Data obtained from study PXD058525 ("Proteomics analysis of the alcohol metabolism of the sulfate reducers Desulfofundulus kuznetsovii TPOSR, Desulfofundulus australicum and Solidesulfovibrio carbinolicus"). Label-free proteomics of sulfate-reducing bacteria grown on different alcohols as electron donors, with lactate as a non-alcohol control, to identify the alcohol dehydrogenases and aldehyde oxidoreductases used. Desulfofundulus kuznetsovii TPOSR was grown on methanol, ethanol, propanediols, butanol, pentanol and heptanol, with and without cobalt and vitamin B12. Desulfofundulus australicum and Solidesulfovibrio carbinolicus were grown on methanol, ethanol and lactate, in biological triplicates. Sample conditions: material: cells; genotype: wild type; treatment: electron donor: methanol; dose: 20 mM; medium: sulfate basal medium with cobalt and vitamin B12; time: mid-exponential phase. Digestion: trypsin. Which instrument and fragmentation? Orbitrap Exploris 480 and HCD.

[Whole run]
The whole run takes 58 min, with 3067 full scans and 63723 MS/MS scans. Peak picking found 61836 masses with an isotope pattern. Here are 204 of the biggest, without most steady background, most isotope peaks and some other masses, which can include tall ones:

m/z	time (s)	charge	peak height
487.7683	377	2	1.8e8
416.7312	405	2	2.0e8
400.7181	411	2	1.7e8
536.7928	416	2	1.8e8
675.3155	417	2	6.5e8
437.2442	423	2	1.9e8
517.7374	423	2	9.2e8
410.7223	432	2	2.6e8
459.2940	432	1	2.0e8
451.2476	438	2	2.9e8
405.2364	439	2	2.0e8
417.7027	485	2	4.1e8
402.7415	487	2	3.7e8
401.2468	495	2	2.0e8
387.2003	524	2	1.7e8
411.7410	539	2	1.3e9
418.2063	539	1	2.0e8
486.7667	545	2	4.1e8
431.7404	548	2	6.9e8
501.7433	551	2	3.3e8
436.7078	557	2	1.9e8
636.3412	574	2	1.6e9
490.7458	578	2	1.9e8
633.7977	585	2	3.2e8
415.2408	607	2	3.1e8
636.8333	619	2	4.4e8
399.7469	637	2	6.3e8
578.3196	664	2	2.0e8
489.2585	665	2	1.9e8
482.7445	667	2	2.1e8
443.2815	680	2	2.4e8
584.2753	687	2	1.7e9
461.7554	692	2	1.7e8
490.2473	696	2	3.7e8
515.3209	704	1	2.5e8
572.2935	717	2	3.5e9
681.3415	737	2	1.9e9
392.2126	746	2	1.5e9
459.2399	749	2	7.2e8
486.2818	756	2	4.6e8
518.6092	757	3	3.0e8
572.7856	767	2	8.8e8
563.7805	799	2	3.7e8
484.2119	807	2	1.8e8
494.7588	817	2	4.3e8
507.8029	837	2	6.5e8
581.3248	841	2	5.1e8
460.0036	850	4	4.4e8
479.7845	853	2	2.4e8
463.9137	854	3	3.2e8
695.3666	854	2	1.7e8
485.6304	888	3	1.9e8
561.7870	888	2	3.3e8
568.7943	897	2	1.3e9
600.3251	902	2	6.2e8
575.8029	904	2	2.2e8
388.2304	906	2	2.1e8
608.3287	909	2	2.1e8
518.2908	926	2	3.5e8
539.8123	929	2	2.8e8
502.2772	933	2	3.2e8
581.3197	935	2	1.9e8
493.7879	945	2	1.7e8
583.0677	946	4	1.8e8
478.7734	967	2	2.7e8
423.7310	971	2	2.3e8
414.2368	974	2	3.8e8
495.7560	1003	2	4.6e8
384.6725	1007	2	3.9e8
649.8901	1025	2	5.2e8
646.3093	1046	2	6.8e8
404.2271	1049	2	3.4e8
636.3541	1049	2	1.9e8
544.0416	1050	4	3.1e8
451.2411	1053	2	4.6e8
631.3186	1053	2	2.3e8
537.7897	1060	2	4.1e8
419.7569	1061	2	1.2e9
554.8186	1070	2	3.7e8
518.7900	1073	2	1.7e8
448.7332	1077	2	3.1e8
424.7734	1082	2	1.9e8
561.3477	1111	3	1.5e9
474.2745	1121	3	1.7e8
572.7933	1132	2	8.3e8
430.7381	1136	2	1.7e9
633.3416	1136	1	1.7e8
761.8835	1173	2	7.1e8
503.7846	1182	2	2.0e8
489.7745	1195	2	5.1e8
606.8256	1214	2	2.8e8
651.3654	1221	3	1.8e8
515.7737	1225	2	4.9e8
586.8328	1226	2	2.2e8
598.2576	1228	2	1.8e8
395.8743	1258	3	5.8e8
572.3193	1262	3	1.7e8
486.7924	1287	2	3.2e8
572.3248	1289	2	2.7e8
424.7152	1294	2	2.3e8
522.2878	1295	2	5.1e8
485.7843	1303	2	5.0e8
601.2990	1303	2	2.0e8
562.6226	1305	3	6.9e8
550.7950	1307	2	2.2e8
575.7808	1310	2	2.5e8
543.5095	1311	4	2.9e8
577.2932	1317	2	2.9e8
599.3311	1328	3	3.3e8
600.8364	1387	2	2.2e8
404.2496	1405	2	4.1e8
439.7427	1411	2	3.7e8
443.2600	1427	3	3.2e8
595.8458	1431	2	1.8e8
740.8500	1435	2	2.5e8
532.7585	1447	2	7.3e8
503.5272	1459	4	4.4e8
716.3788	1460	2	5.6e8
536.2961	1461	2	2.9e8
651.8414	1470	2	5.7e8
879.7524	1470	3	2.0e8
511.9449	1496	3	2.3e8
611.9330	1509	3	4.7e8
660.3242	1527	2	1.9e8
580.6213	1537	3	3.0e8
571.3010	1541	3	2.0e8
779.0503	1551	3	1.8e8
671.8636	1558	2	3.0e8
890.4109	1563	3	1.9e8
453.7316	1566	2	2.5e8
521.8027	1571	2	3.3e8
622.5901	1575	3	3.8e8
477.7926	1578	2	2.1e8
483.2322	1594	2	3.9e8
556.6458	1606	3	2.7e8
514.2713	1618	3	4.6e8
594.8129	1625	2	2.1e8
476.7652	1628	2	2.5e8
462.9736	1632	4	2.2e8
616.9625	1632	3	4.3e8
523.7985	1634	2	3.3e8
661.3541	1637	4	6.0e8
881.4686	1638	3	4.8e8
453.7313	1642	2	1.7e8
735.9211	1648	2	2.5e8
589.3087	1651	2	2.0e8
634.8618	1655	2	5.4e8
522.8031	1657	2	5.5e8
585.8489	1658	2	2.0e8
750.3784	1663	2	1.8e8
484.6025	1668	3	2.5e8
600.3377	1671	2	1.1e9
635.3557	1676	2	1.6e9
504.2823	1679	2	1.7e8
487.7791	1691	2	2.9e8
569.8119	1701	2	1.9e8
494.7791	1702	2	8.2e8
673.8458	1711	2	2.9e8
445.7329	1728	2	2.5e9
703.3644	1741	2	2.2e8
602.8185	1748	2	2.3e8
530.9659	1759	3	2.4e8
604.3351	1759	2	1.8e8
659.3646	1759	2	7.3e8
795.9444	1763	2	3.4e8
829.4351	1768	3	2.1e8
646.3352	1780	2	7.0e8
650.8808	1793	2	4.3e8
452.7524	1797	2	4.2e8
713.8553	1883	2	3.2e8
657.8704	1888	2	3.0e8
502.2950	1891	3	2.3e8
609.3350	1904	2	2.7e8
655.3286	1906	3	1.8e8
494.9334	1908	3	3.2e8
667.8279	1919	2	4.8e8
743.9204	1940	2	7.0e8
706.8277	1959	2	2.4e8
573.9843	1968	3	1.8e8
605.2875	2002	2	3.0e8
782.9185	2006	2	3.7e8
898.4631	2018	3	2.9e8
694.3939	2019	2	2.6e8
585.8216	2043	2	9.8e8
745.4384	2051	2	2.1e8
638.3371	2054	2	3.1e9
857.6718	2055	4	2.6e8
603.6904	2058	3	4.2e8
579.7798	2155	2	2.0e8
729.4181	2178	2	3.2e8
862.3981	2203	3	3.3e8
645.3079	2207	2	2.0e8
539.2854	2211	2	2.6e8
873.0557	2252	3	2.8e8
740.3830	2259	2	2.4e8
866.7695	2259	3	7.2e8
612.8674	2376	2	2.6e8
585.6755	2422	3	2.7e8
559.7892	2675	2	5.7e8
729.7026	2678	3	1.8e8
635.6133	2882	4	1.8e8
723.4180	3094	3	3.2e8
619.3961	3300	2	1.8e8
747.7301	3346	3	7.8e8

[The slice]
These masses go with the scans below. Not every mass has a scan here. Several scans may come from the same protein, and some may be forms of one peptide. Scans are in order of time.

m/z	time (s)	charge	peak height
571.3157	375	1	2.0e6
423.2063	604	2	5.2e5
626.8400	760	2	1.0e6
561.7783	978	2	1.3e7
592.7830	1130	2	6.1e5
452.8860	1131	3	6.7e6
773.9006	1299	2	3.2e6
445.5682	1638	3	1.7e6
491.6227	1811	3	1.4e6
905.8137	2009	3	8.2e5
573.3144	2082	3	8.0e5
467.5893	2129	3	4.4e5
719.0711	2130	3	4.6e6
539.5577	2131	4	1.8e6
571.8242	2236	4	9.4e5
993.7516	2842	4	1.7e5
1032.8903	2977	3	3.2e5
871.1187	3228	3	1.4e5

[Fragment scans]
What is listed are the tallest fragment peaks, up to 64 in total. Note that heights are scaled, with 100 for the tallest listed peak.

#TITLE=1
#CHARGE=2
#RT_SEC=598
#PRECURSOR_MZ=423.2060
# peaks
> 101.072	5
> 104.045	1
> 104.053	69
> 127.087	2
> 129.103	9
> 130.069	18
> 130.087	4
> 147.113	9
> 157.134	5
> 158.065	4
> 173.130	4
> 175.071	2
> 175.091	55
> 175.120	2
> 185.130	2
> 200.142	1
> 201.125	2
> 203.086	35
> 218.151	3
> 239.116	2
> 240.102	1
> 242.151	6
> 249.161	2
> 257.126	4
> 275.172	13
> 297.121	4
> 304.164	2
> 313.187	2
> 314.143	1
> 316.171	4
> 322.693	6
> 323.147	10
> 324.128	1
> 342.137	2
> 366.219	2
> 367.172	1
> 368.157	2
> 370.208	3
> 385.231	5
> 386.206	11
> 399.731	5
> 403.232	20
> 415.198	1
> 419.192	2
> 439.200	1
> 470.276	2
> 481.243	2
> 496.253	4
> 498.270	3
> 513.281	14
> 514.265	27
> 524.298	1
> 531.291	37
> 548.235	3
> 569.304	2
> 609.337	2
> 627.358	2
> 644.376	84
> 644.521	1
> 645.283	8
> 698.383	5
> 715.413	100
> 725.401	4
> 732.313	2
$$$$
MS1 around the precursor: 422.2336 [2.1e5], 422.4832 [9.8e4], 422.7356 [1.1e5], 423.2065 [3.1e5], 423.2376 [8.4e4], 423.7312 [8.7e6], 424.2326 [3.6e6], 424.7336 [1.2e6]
Match: LSPEDER
Reliability: 90%
Ions assigned: 173.13 a2 | 175.12 y1 | 201.13 b2 | 304.16 y2 | 314.14 y5-18(2+) | 323.15 y5(2+) | 419.19 y3 | 548.24 y4 | 645.28 y5 | 732.31 y6
Probable second peptide in the scan: MAIQQGAK, 2+, precursor 423.73. Ions: 147.11 y1 | 203.09 b2 | 218.15 y2 | 275.17 y3 | 316.17 b3 | 403.23 y4 | 531.29 y5 | 644.38 y6 | 715.41 y7

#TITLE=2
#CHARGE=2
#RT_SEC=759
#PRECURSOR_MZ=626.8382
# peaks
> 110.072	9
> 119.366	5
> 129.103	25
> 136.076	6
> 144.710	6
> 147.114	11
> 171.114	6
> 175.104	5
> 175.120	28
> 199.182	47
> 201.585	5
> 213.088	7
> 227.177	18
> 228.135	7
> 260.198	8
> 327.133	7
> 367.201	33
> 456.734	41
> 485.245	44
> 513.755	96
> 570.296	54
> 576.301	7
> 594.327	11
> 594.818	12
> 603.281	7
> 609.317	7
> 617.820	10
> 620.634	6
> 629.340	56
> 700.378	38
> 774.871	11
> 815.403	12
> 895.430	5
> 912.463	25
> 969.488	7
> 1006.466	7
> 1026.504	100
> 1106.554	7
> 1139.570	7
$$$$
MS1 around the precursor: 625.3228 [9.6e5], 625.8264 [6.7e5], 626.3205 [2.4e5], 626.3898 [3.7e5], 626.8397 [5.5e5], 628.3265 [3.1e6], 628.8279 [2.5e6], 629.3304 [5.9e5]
Match: LLGGPDAPKNDR
Reliability: 99%
Ions assigned: 171.11 internal LG | 175.12 y1 | 199.18 a2 | 213.09 internal PD | 227.18 b2 | 228.14 internal LGG | 327.13 internal GGPD | 456.73 y8(2+) | 485.25 y9(2+) | 513.76 y10(2+) | 570.30 y11(2+) | 629.34 y5 | 700.38 y6 | 815.40 y7 | 895.43 y8-17 | 912.46 y8 | 969.49 y9 | 1026.50 y10 | 1139.57 y11

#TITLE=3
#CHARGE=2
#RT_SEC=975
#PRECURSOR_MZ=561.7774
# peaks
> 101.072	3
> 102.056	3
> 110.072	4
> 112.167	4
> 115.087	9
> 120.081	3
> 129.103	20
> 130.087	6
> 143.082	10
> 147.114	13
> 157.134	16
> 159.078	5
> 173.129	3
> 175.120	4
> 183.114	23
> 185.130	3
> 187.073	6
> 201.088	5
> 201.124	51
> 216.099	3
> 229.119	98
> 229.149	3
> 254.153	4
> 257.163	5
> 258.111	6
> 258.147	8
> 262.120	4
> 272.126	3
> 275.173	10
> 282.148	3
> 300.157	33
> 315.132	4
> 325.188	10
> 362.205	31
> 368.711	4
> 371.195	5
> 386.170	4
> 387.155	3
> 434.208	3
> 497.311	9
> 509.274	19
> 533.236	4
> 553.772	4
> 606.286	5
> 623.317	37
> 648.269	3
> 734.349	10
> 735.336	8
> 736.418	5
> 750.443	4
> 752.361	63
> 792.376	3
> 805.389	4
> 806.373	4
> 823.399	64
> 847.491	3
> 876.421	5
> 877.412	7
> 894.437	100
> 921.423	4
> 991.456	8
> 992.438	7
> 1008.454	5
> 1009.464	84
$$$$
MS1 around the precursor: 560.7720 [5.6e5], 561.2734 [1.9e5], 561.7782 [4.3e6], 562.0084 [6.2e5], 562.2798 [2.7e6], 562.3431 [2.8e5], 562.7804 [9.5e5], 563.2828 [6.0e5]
Match: LDAAENFSQK
Reliability: 99%
Ions assigned: 101.07 immonium Q | 102.06 immonium E | 115.09 internal AA-28 | 120.08 immonium F | 129.10 y1-18 | 130.09 y1-17 | 143.08 internal AA | 147.11 y1 | 159.08 internal DA-28 | 187.07 internal DA | 201.09 internal AE | 201.12 a2 | 216.10 internal SQ | 229.12 b2 | 257.16 y2-18 | 258.11 internal DAA | 258.15 y2-17 | 262.12 internal NF | 272.13 internal AAE | 275.17 y2 | 282.15 b3-18 | 300.16 b3 | 315.13 internal AEN | 362.21 y3 | 371.20 b4 | 386.17 internal AAEN | 387.16 internal DAAE | 509.27 y4 | 606.29 y5-17 | 623.32 y5 | 734.35 y6-18 | 735.34 y6-17 | 752.36 y6 | 805.39 y7-18 | 806.37 y7-17 | 823.40 y7 | 876.42 y8-18 | 877.41 y8-17 | 894.44 y8 | 991.46 y9-18 | 992.44 y9-17 | 1009.46 y9

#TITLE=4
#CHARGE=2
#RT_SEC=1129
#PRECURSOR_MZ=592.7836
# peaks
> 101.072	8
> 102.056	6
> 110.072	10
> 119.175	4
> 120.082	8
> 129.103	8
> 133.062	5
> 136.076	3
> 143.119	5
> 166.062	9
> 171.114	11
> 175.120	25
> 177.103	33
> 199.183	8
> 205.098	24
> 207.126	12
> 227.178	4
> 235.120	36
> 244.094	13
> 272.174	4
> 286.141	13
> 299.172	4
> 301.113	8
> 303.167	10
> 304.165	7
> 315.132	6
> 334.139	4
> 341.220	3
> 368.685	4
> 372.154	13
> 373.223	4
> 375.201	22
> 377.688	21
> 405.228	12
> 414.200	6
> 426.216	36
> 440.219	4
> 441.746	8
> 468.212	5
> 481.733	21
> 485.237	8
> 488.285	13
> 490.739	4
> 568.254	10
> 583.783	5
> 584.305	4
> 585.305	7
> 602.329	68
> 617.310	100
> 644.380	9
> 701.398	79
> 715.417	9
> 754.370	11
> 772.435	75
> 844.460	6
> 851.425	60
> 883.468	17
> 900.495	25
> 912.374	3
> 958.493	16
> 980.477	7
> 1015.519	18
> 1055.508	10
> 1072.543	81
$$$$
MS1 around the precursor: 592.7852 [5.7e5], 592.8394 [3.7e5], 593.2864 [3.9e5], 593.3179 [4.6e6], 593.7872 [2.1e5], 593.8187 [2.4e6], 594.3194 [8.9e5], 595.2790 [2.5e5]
Match: GFEPHPDMVR
Reliability: 99%
Ions assigned: 102.06 immonium E | 110.07 immonium H | 120.08 immonium F | 175.12 y1 | 177.10 a2 | 205.10 b2 | 334.14 b3 | 368.69 y6-18(2+) | 377.69 y6(2+) | 405.23 y3 | 426.22 y7(2+) | 481.73 y8-18(2+) | 490.74 y8(2+) | 568.25 b5 | 583.78 precursor-18(2+) | 617.31 y5 | 754.37 y6 | 851.43 y7 | 980.48 y8

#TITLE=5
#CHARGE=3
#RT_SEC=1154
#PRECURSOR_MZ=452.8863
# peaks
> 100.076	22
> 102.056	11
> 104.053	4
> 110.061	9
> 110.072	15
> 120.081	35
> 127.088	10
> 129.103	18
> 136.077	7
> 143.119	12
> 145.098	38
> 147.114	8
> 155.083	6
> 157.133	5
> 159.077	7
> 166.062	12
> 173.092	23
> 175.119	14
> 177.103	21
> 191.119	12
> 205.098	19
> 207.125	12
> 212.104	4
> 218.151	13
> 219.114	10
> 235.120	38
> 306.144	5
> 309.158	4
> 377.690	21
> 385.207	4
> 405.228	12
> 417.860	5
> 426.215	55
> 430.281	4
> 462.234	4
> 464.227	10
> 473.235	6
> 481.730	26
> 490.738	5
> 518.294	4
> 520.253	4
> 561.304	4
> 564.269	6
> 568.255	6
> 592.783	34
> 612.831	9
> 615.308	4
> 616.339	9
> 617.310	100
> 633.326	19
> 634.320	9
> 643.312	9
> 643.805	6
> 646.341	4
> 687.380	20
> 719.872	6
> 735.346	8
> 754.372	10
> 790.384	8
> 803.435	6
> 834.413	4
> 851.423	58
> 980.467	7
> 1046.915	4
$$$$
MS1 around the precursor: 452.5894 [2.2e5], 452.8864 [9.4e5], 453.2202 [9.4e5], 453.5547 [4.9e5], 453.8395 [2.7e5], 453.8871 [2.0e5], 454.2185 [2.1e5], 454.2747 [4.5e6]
Against scan 4, this peptide measures about 172.08 Da heavier. The two peak together, so the shorter may have broken off the longer in the ion source. Recurring here: scan 4's y3, y5, y6, y6(2+), y7, y7(2+), y8 and y8(2+).
Match: ATGFEPHPDMVR
Reliability: 99%
Ions assigned: 102.06 immonium E | 104.05 immonium M | 110.07 immonium H | 120.08 immonium F | 145.10 a2 | 155.08 b2-18 | 159.08 internal TG | 173.09 b2 | 175.12 y1 | 177.10 internal GF-28 | 205.10 internal GF | 207.13 internal PH-28 | 212.10 b3-18 | 235.12 internal PH | 306.14 internal TGF | 309.16 y5(2+) | 377.69 y6(2+) | 405.23 y3 | 426.22 y7(2+) | 481.73 y8-18(2+) | 490.74 y8(2+) | 520.25 y4 | 564.27 y9(2+) | 592.78 y10(2+) | 617.31 y5 | 643.31 y11(2+) | 754.37 y6 | 851.42 y7 | 980.47 y8

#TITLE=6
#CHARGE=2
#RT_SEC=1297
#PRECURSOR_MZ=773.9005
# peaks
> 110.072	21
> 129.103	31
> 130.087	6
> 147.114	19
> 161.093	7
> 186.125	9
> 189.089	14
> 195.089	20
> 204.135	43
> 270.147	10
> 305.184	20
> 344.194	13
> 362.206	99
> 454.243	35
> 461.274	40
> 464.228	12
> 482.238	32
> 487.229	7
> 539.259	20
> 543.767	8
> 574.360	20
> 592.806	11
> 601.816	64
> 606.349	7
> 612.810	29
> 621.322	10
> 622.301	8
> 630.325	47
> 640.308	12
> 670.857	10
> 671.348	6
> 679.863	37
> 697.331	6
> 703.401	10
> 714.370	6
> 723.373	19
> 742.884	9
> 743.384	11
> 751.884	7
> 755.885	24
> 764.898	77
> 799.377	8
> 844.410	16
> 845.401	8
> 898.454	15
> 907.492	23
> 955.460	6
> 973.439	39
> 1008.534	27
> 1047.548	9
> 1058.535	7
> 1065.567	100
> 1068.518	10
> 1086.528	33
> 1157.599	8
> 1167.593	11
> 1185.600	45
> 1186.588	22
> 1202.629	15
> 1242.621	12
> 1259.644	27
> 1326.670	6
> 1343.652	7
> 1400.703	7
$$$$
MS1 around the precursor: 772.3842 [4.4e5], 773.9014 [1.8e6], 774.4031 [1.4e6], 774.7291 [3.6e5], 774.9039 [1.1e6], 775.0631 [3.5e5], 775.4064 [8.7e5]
Match: TSVGHGTGFELVGTGK
Reliability: 99%
Ions assigned: 110.07 immonium H | 129.10 y1-18 | 130.09 y1-17 | 147.11 y1 | 161.09 a2 | 186.13 y2-18 | 189.09 b2 | 195.09 internal GH | 204.14 y2 | 270.15 b3-18 | 305.18 y3 | 344.19 y4-18 | 362.21 y4 | 454.24 a5 | 461.27 y5 | 464.23 b5-18 | 482.24 b5 | 487.23 b10(2+) | 539.26 b6 | 543.77 b11(2+) | 574.36 y6 | 592.81 y12-18(2+) | 601.82 y12(2+) | 612.81 b13-18(2+) | 621.32 y13-18(2+) | 622.30 b7-18 | 630.33 y13(2+) | 640.31 b7 | 670.86 y14-18(2+) | 671.35 y14-17(2+) | 679.86 y14(2+) | 697.33 b8 | 703.40 y7 | 714.37 y15-18(2+) | 723.37 y15(2+) | 764.90 precursor-18(2+) | 844.41 b9 | 907.49 y9 | 973.44 b10 | 1008.53 y10 | 1047.55 y11-18 | 1058.54 a11 | 1065.57 y11 | 1068.52 b11-18 | 1086.53 b11 | 1157.60 a12 | 1167.59 b12-18 | 1185.60 b12 | 1202.63 y12 | 1242.62 b13 | 1259.64 y13 | 1343.65 b14 | 1400.70 b15

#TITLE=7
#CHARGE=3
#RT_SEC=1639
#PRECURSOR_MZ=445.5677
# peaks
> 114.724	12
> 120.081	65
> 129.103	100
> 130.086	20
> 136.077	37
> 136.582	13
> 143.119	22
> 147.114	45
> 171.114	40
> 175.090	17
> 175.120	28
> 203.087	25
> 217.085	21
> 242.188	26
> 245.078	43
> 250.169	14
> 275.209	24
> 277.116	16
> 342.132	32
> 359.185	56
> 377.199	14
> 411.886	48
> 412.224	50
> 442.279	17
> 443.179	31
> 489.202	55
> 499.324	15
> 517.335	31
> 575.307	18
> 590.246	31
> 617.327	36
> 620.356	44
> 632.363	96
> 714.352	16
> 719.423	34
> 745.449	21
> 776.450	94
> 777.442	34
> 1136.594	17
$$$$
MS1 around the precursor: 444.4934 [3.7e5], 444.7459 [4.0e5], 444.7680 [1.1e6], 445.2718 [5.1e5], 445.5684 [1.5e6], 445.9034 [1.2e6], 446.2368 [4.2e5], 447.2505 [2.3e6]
Match: TPDEFIDELKK
Reliability: 99%
Ions assigned: 120.08 immonium F | 129.10 y1-18 | 130.09 y1-17 | 147.11 y1 | 171.11 a2 | 250.17 y4-18(2+) | 275.21 y2 | 342.13 internal PDE | 411.89 y10(3+) | 412.22 y10(3+) M+1 | 443.18 b4 | 489.20 internal PDEF | 499.32 y4-18 | 517.34 y4 | 590.25 b5 | 617.33 y10(2+) | 632.36 y5 | 745.45 y6 | 1136.59 y9

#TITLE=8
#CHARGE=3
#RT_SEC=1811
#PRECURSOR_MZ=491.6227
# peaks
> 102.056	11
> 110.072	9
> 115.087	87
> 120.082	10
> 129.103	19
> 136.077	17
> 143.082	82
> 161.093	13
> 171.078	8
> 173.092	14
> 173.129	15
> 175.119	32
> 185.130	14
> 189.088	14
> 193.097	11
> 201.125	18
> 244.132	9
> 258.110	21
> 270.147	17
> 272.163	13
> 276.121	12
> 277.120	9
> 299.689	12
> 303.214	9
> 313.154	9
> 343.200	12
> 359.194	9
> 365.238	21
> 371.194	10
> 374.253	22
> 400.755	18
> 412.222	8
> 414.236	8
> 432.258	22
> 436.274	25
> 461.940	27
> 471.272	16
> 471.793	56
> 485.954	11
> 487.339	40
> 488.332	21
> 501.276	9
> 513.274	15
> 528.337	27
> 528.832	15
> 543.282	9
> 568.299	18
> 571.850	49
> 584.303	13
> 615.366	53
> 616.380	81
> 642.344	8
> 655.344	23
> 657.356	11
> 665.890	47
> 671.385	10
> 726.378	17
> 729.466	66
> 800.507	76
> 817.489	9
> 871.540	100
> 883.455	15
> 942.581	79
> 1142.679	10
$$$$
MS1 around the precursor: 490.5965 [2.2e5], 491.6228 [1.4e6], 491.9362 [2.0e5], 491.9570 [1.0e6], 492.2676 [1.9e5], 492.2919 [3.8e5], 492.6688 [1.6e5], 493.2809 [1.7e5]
Match: AATSSLAAALELAKR
Reliability: 99%
Ions assigned: 102.06 immonium E | 115.09 a2 | 143.08 b2 | 161.09 internal TS-28 | 171.08 internal TS-18 | 173.09 internal AT | 173.13 internal SL-28 | 175.12 y1 | 185.13 internal LA | 189.09 internal TS | 201.13 internal SL | 244.13 b3 | 258.11 internal TSS-18 | 272.16 internal SLA | 276.12 internal TSS | 299.69 y5-18(2+) | 303.21 y2 | 313.15 b4-18 | 343.20 internal SLAA | 359.19 internal SSLA | 365.24 y6(2+) | 374.25 y3 | 400.76 y7(2+) | 436.27 y8(2+) | 471.79 y9(2+) | 487.34 y4 | 513.27 b6-18 | 528.34 y10(2+) | 571.85 y11(2+) | 584.30 b7-18 | 615.37 y12(2+) | 616.38 y5 | 655.34 b8-18 | 665.89 y13(2+) | 726.38 b9-18 | 729.47 y6 | 800.51 y7 | 871.54 y8 | 942.58 y9 | 1142.68 y11

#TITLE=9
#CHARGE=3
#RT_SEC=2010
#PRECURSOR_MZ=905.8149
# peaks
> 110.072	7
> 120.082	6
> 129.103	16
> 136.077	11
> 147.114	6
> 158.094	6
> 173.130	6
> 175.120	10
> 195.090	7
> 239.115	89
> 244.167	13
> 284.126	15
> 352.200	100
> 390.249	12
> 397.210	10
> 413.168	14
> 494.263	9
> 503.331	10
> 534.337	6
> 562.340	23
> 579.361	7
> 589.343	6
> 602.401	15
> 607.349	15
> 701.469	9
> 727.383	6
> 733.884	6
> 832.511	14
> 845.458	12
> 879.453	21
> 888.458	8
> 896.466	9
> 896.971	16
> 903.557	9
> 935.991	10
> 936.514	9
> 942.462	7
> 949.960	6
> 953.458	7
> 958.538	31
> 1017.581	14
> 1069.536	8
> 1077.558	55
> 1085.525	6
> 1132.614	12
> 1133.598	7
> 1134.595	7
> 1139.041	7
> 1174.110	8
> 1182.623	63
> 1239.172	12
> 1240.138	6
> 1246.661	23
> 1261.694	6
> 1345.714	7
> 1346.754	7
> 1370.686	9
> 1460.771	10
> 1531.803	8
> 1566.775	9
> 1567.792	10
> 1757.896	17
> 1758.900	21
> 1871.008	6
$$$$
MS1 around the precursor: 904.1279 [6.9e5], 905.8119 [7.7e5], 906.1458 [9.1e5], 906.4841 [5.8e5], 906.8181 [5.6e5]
Match: HTIVGLSHILEGLLLQGRAM[Oxidation]FAER, carrying a calcium ion in place of two protons (+37.947 Da) at an undetermined site
Reliability: 40%
Ions assigned: 110.07 immonium H | 120.08 immonium F | 158.09 y1-17 | 175.12 y1 | 239.12 b2 | 352.20 b3 | 845.46 b8 | 879.45 y15(2+) | 935.99 y16(2+) | 953.46 y8 | 958.54 b9 | 1174.11 y21-17(2+) | 1182.62 y21(2+) | 1239.17 y22(2+) | 1460.77 y13-17 | 1757.90 y15 | 1758.90 y15 M+1

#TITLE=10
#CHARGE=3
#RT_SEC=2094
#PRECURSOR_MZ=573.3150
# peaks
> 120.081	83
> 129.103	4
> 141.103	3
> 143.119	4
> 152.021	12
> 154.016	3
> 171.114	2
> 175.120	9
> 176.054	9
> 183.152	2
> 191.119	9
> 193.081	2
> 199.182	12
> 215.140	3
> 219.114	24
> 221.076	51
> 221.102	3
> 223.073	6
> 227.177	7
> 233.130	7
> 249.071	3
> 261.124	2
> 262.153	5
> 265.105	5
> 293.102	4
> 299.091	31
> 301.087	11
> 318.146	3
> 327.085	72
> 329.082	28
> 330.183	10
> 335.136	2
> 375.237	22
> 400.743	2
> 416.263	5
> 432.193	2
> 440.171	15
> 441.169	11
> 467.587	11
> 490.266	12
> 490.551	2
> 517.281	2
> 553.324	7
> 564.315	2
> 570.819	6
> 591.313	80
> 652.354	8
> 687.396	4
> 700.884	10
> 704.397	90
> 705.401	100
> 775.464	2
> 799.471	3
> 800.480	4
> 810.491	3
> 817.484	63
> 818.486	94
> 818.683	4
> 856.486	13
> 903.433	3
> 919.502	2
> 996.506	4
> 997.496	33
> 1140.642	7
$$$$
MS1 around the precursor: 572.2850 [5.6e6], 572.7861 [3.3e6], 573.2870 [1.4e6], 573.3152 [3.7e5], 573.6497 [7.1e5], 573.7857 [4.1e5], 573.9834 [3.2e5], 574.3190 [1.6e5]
Match: FAVPYGNIGFVHLQR
Reliability: 95%
Ions assigned: 120.08 immonium F | 175.12 y1 | 191.12 a2 | 219.11 b2 | 416.26 y3 | 467.59 y12(3+) | 553.32 y4 | 570.82 y10(2+) | 652.35 y11(2+) | 700.88 y12(2+) | 799.47 y6 | 856.49 y7 | 1140.64 y10

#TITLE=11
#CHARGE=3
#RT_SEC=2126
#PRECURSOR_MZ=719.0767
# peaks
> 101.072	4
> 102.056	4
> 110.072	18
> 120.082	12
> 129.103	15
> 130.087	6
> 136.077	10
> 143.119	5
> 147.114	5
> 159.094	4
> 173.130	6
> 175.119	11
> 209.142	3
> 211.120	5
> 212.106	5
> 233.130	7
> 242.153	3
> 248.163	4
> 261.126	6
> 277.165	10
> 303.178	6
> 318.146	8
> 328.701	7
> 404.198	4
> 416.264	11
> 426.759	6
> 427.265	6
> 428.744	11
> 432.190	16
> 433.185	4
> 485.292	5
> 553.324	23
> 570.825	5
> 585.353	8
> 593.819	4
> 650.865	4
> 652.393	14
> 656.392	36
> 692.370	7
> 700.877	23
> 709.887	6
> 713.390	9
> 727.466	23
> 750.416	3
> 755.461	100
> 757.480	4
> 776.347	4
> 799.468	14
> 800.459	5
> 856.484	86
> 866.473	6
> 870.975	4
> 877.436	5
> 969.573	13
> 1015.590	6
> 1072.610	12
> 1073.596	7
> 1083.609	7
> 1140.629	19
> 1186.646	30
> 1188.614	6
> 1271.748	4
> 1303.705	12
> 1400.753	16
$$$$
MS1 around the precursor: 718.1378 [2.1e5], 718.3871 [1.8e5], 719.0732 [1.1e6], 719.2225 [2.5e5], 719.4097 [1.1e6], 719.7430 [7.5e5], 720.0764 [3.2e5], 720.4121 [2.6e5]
Against scan 10, this peptide measures about 437.29 Da heavier. The peaks in common include that scan's y1, y3, y4, y6, y7, y10, y10(2+) and y12(2+). Shifted by that mass: scan 10's b2 to 656.39 (b6 here).
Match: ARPLFAVPYGNIGFVHLQR
Reliability: 99%
Ions assigned: 101.07 immonium Q | 110.07 immonium H | 120.08 immonium F | 136.08 immonium Y | 175.12 y1 | 211.12 b2-17 | 233.13 internal PY-28 | 242.15 internal LQ | 261.13 internal PY | 277.17 y4(2+) | 303.18 y2 | 318.15 internal PYG | 328.70 b6(2+) | 416.26 y3 | 426.76 b8(2+) | 427.27 b8(2+) M+1 | 428.74 y7(2+) | 432.19 internal PYGN | 485.29 y8(2+) | 553.32 y4 | 570.83 y10(2+) | 585.35 b5 | 593.82 b11(2+) | 652.39 y5 | 656.39 b6 | 692.37 y12-17(2+) | 700.88 y12(2+) | 713.39 precursor-17(3+) | 727.47 a7 | 750.42 y13(2+) | 755.46 b7 | 799.47 y6 | 856.48 y7 | 969.57 y8 | 1015.59 b9 | 1072.61 b10 | 1083.61 y9 | 1140.63 y10 | 1186.65 b11 | 1303.71 y11 | 1400.75 y12

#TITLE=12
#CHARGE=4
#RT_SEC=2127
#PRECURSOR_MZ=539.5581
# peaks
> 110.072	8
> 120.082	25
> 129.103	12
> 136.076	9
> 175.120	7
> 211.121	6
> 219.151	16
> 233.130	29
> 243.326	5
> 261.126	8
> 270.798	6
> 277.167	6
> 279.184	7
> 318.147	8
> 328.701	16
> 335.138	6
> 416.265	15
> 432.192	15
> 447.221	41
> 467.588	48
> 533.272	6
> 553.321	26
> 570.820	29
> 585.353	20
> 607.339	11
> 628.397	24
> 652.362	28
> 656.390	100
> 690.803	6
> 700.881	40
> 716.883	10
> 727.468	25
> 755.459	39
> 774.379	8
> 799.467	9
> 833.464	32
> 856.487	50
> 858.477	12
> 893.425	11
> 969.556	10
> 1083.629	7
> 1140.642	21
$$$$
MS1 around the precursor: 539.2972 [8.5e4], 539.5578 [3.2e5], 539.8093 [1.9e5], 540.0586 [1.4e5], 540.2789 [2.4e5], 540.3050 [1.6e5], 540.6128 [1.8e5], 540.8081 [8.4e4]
The same neutral mass as scan 11, at another charge and at about the same time. Shared peaks include scan 11's y4(2+), y6, y7, y8, y9, y10, y10(2+) and y12(2+).
Match: ARPLFAVPYGNIGFVHLQR
Reliability: 99%
Ions assigned: 110.07 immonium H | 120.08 immonium F | 136.08 immonium Y | 175.12 y1 | 211.12 b2-17 | 233.13 internal PY-28 | 261.13 internal PY | 277.17 y4(2+) | 318.15 internal PYG | 328.70 b6(2+) | 335.14 internal YGN | 416.27 y3 | 432.19 internal PYGN | 467.59 y12(3+) | 553.32 y4 | 570.82 y10(2+) | 585.35 b5 | 628.40 a6 | 652.36 y11(2+) | 656.39 b6 | 700.88 y12(2+) | 727.47 a7 | 755.46 b7 | 799.47 y6 | 856.49 y7 | 969.56 y8 | 1083.63 y9 | 1140.64 y10

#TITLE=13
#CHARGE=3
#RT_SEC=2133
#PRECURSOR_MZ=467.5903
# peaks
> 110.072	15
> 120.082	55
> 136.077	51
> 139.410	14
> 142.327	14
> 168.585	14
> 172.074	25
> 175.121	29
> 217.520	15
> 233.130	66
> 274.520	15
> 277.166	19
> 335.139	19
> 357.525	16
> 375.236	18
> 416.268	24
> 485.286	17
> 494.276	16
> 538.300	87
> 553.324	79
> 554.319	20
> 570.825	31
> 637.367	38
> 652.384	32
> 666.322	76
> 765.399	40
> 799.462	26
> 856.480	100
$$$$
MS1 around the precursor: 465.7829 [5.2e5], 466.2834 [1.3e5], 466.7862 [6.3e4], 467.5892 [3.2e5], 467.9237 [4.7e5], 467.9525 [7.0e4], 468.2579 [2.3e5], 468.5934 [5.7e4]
Against scan 10, the neutral mass is about 317.17 Da lighter. The peaks in common include that scan's y1, y3, y4, y6, y7 and y10(2+).
Match: PYGNIGFVHLQR
Reliability: 99%
Ions assigned: 110.07 immonium H | 120.08 immonium F | 136.08 immonium Y | 172.07 internal GN | 175.12 y1 | 233.13 a2 | 277.17 y4(2+) | 335.14 internal YGN | 416.27 y3 | 485.29 y8(2+) | 553.32 y4 | 570.83 y10(2+) | 652.38 y5 | 799.46 y6 | 856.48 y7

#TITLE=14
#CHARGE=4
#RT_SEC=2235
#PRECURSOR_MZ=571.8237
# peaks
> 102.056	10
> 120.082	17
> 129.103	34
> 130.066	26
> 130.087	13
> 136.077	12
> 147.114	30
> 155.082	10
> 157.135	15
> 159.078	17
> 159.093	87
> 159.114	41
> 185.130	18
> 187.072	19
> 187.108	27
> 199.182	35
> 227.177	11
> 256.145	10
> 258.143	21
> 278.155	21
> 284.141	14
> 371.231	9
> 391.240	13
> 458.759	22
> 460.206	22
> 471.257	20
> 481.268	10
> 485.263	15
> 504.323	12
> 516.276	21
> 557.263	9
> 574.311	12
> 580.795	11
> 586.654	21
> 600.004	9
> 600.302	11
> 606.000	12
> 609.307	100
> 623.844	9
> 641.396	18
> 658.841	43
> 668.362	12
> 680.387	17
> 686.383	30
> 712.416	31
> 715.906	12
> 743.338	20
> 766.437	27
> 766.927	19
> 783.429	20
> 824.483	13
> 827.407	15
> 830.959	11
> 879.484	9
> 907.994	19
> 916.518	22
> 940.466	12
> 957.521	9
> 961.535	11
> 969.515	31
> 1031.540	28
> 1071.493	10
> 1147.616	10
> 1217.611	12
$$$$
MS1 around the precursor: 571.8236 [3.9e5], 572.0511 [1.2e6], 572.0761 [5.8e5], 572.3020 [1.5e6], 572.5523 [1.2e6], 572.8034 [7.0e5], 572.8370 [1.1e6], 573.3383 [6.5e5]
Match: SVALVGPETALVWHASHLGLAR
Reliability: 99%
Ions assigned: 102.06 immonium E | 159.09 immonium W | 159.11 a2 | 187.11 b2 | 258.14 b3 | 371.23 b4 | 481.27 y9(2+) | 574.31 y10(2+) | 586.65 y16(3+) | 623.84 y11(2+) | 680.39 y12(2+) | 715.91 y13(2+) | 766.44 y14(2+) | 824.48 y8 | 830.96 y15(2+) | 879.48 y16(2+) | 907.99 y17(2+) | 957.52 y18(2+) | 961.54 y9 | 1147.62 y10
Probable second peptide in the scan: IIKESDPWVGEDGFAHLLMK, 4+, precursor 572.05. Ions: 147.11 y1 | 227.18 b2 | 278.16 y2 | 391.24 y3 | 504.32 y4 | 712.42 y6 | 783.43 b7 | 1031.54 y9

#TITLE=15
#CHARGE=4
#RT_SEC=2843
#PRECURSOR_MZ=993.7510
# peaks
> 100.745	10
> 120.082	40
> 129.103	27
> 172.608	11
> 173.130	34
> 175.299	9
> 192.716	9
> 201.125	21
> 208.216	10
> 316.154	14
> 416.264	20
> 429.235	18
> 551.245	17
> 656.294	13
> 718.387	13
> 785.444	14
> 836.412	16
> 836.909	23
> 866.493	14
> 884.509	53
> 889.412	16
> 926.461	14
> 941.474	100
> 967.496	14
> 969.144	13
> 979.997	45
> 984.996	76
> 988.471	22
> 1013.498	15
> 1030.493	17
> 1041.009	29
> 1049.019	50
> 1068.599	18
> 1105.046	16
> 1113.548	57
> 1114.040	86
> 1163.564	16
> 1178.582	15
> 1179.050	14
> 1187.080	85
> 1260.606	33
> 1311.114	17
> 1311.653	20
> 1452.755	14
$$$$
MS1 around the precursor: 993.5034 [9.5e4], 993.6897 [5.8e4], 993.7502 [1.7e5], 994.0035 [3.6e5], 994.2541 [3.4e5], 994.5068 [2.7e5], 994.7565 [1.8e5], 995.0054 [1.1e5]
Match: TVDILKDVPSPDATFFEQSPITVDEFETYRDLAGR
Reliability: 90%
Ions assigned: 120.08 immonium F | 173.13 a2 | 201.13 b2 | 316.15 b3 | 416.26 y4 | 429.24 b4 | 785.44 b7 | 836.41 y14(2+) | 836.91 y14(2+) M+1 | 866.49 b8-18 | 884.51 b8 | 941.47 y16(2+) | 985.00 y17(2+) | 1049.02 y18(2+) | 1068.60 b10 | 1105.05 y19-17(2+) | 1113.55 y19(2+) | 1114.04 y19(2+) M+1 | 1178.58 y20-17(2+) | 1187.08 y20(2+) | 1260.61 y21(2+) | 1311.11 y22(2+) | 1452.76 b14

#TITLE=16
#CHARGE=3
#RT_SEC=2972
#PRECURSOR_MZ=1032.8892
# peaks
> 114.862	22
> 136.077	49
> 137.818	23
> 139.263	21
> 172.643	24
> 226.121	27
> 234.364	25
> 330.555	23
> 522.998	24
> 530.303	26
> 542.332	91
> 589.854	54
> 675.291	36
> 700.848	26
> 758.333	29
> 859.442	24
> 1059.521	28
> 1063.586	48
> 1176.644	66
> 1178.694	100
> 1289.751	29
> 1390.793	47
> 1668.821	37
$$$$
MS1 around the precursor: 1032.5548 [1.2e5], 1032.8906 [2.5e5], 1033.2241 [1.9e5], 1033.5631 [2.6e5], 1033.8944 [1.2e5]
Match: LPDYDALAEASPGVYLLEPQGLAGLPVAAGK with an M+1 precursor
Reliability: 60%
Ions assigned: 136.08 immonium Y | 542.33 y6 | 589.85 y13(2+) | 675.29 b6 | 1178.69 y13

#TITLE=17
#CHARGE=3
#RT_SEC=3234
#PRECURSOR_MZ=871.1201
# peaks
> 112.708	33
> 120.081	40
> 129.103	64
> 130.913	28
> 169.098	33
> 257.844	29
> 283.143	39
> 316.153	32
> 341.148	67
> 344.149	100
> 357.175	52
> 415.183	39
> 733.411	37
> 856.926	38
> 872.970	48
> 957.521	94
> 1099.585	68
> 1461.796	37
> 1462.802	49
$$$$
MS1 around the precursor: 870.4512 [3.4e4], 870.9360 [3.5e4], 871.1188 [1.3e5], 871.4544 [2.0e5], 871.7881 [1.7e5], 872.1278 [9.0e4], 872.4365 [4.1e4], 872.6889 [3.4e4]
Match: DDLAPENLPANPFFIGFLHDAGLK
Reliability: 60%
Ions assigned: 120.08 immonium F | 129.10 y1-18 | 316.15 a3 | 341.15 internal PEN | 344.15 b3 | 357.18 internal ENL | 415.18 b4 | 957.52 y9 | 1461.80 y13 | 1462.80 y13 M+1

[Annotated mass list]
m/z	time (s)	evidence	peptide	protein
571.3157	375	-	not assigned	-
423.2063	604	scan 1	LSPEDER	ABC transporter ATP-binding protein (A0A4V0YQD3)
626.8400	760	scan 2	LLGGPDAPKNDR	pdxA
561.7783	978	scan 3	LDAAENFSQK	Uncharacterized protein (A0A4P6HMB9)
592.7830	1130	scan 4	GFEPHPDMVR	Uncharacterized protein (A0A4P6HMB9)
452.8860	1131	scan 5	ATGFEPHPDMVR	Uncharacterized protein (A0A4P6HMB9)
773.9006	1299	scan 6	TSVGHGTGFELVGTGK	pdxA
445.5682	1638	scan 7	TPDEFIDELKK	Uncharacterized protein (A0A4P6HMB9)
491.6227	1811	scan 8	AATSSLAAALELAKR	pdxA
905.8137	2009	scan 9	HTIVGLSHILEGLLLQGRAM[Oxidation]FAER with a calcium ion in place of two protons (+37.947 Da); the site is not settled (only a guess)	ABC transporter ATP-binding protein (A0A4V0YQD3), if the peptide is right
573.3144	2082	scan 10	FAVPYGNIGFVHLQR	Uncharacterized protein (A0A4P6HMB9)
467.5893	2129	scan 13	PYGNIGFVHLQR	Uncharacterized protein (A0A4P6HMB9)
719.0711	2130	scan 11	ARPLFAVPYGNIGFVHLQR	Uncharacterized protein (A0A4P6HMB9)
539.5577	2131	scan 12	ARPLFAVPYGNIGFVHLQR	Uncharacterized protein (A0A4P6HMB9)
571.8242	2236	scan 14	SVALVGPETALVWHASHLGLAR	pdxA
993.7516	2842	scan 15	TVDILKDVPSPDATFFEQSPITVDEFETYRDLAGR	ABC transporter ATP-binding protein (A0A4V0YQD3)
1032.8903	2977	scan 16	LPDYDALAEASPGVYLLEPQGLAGLPVAAGK with an M+1 precursor (uncertain)	pdxA, if the peptide is right
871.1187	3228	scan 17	DDLAPENLPANPFFIGFLHDAGLK (uncertain)	ABC transporter ATP-binding protein (A0A4V0YQD3), if the peptide is right

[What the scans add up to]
- Scans 1 and 15: 2 peptides of ABC transporter ATP-binding protein (C3Y92_01065, A0A4V0YQD3, Solidesulfovibrio carbinolicus). These scans cover residues 581-615 and 624-630 of its 846 residues. Scans 9 and 17 may belong here too.
- Scans 2, 6, 8 and 14: 4 peptides of 4-hydroxythreonine-4-phosphate dehydrogenase PdxA (pdxA, A0A4P6HKL7, Solidesulfovibrio carbinolicus). These scans cover residues 29-62 and 303-333 of its 336 residues. Scan 16 may belong here too.
- Scans 3, 4, 5, 7, 10, 11, 12 and 13: 7 peptides of Uncharacterized protein (C3Y92_02875, A0A4P6HMB9, Solidesulfovibrio carbinolicus). These scans cover residues 7-17, 89-107, 144-153 and 190-201 of its 209 residues.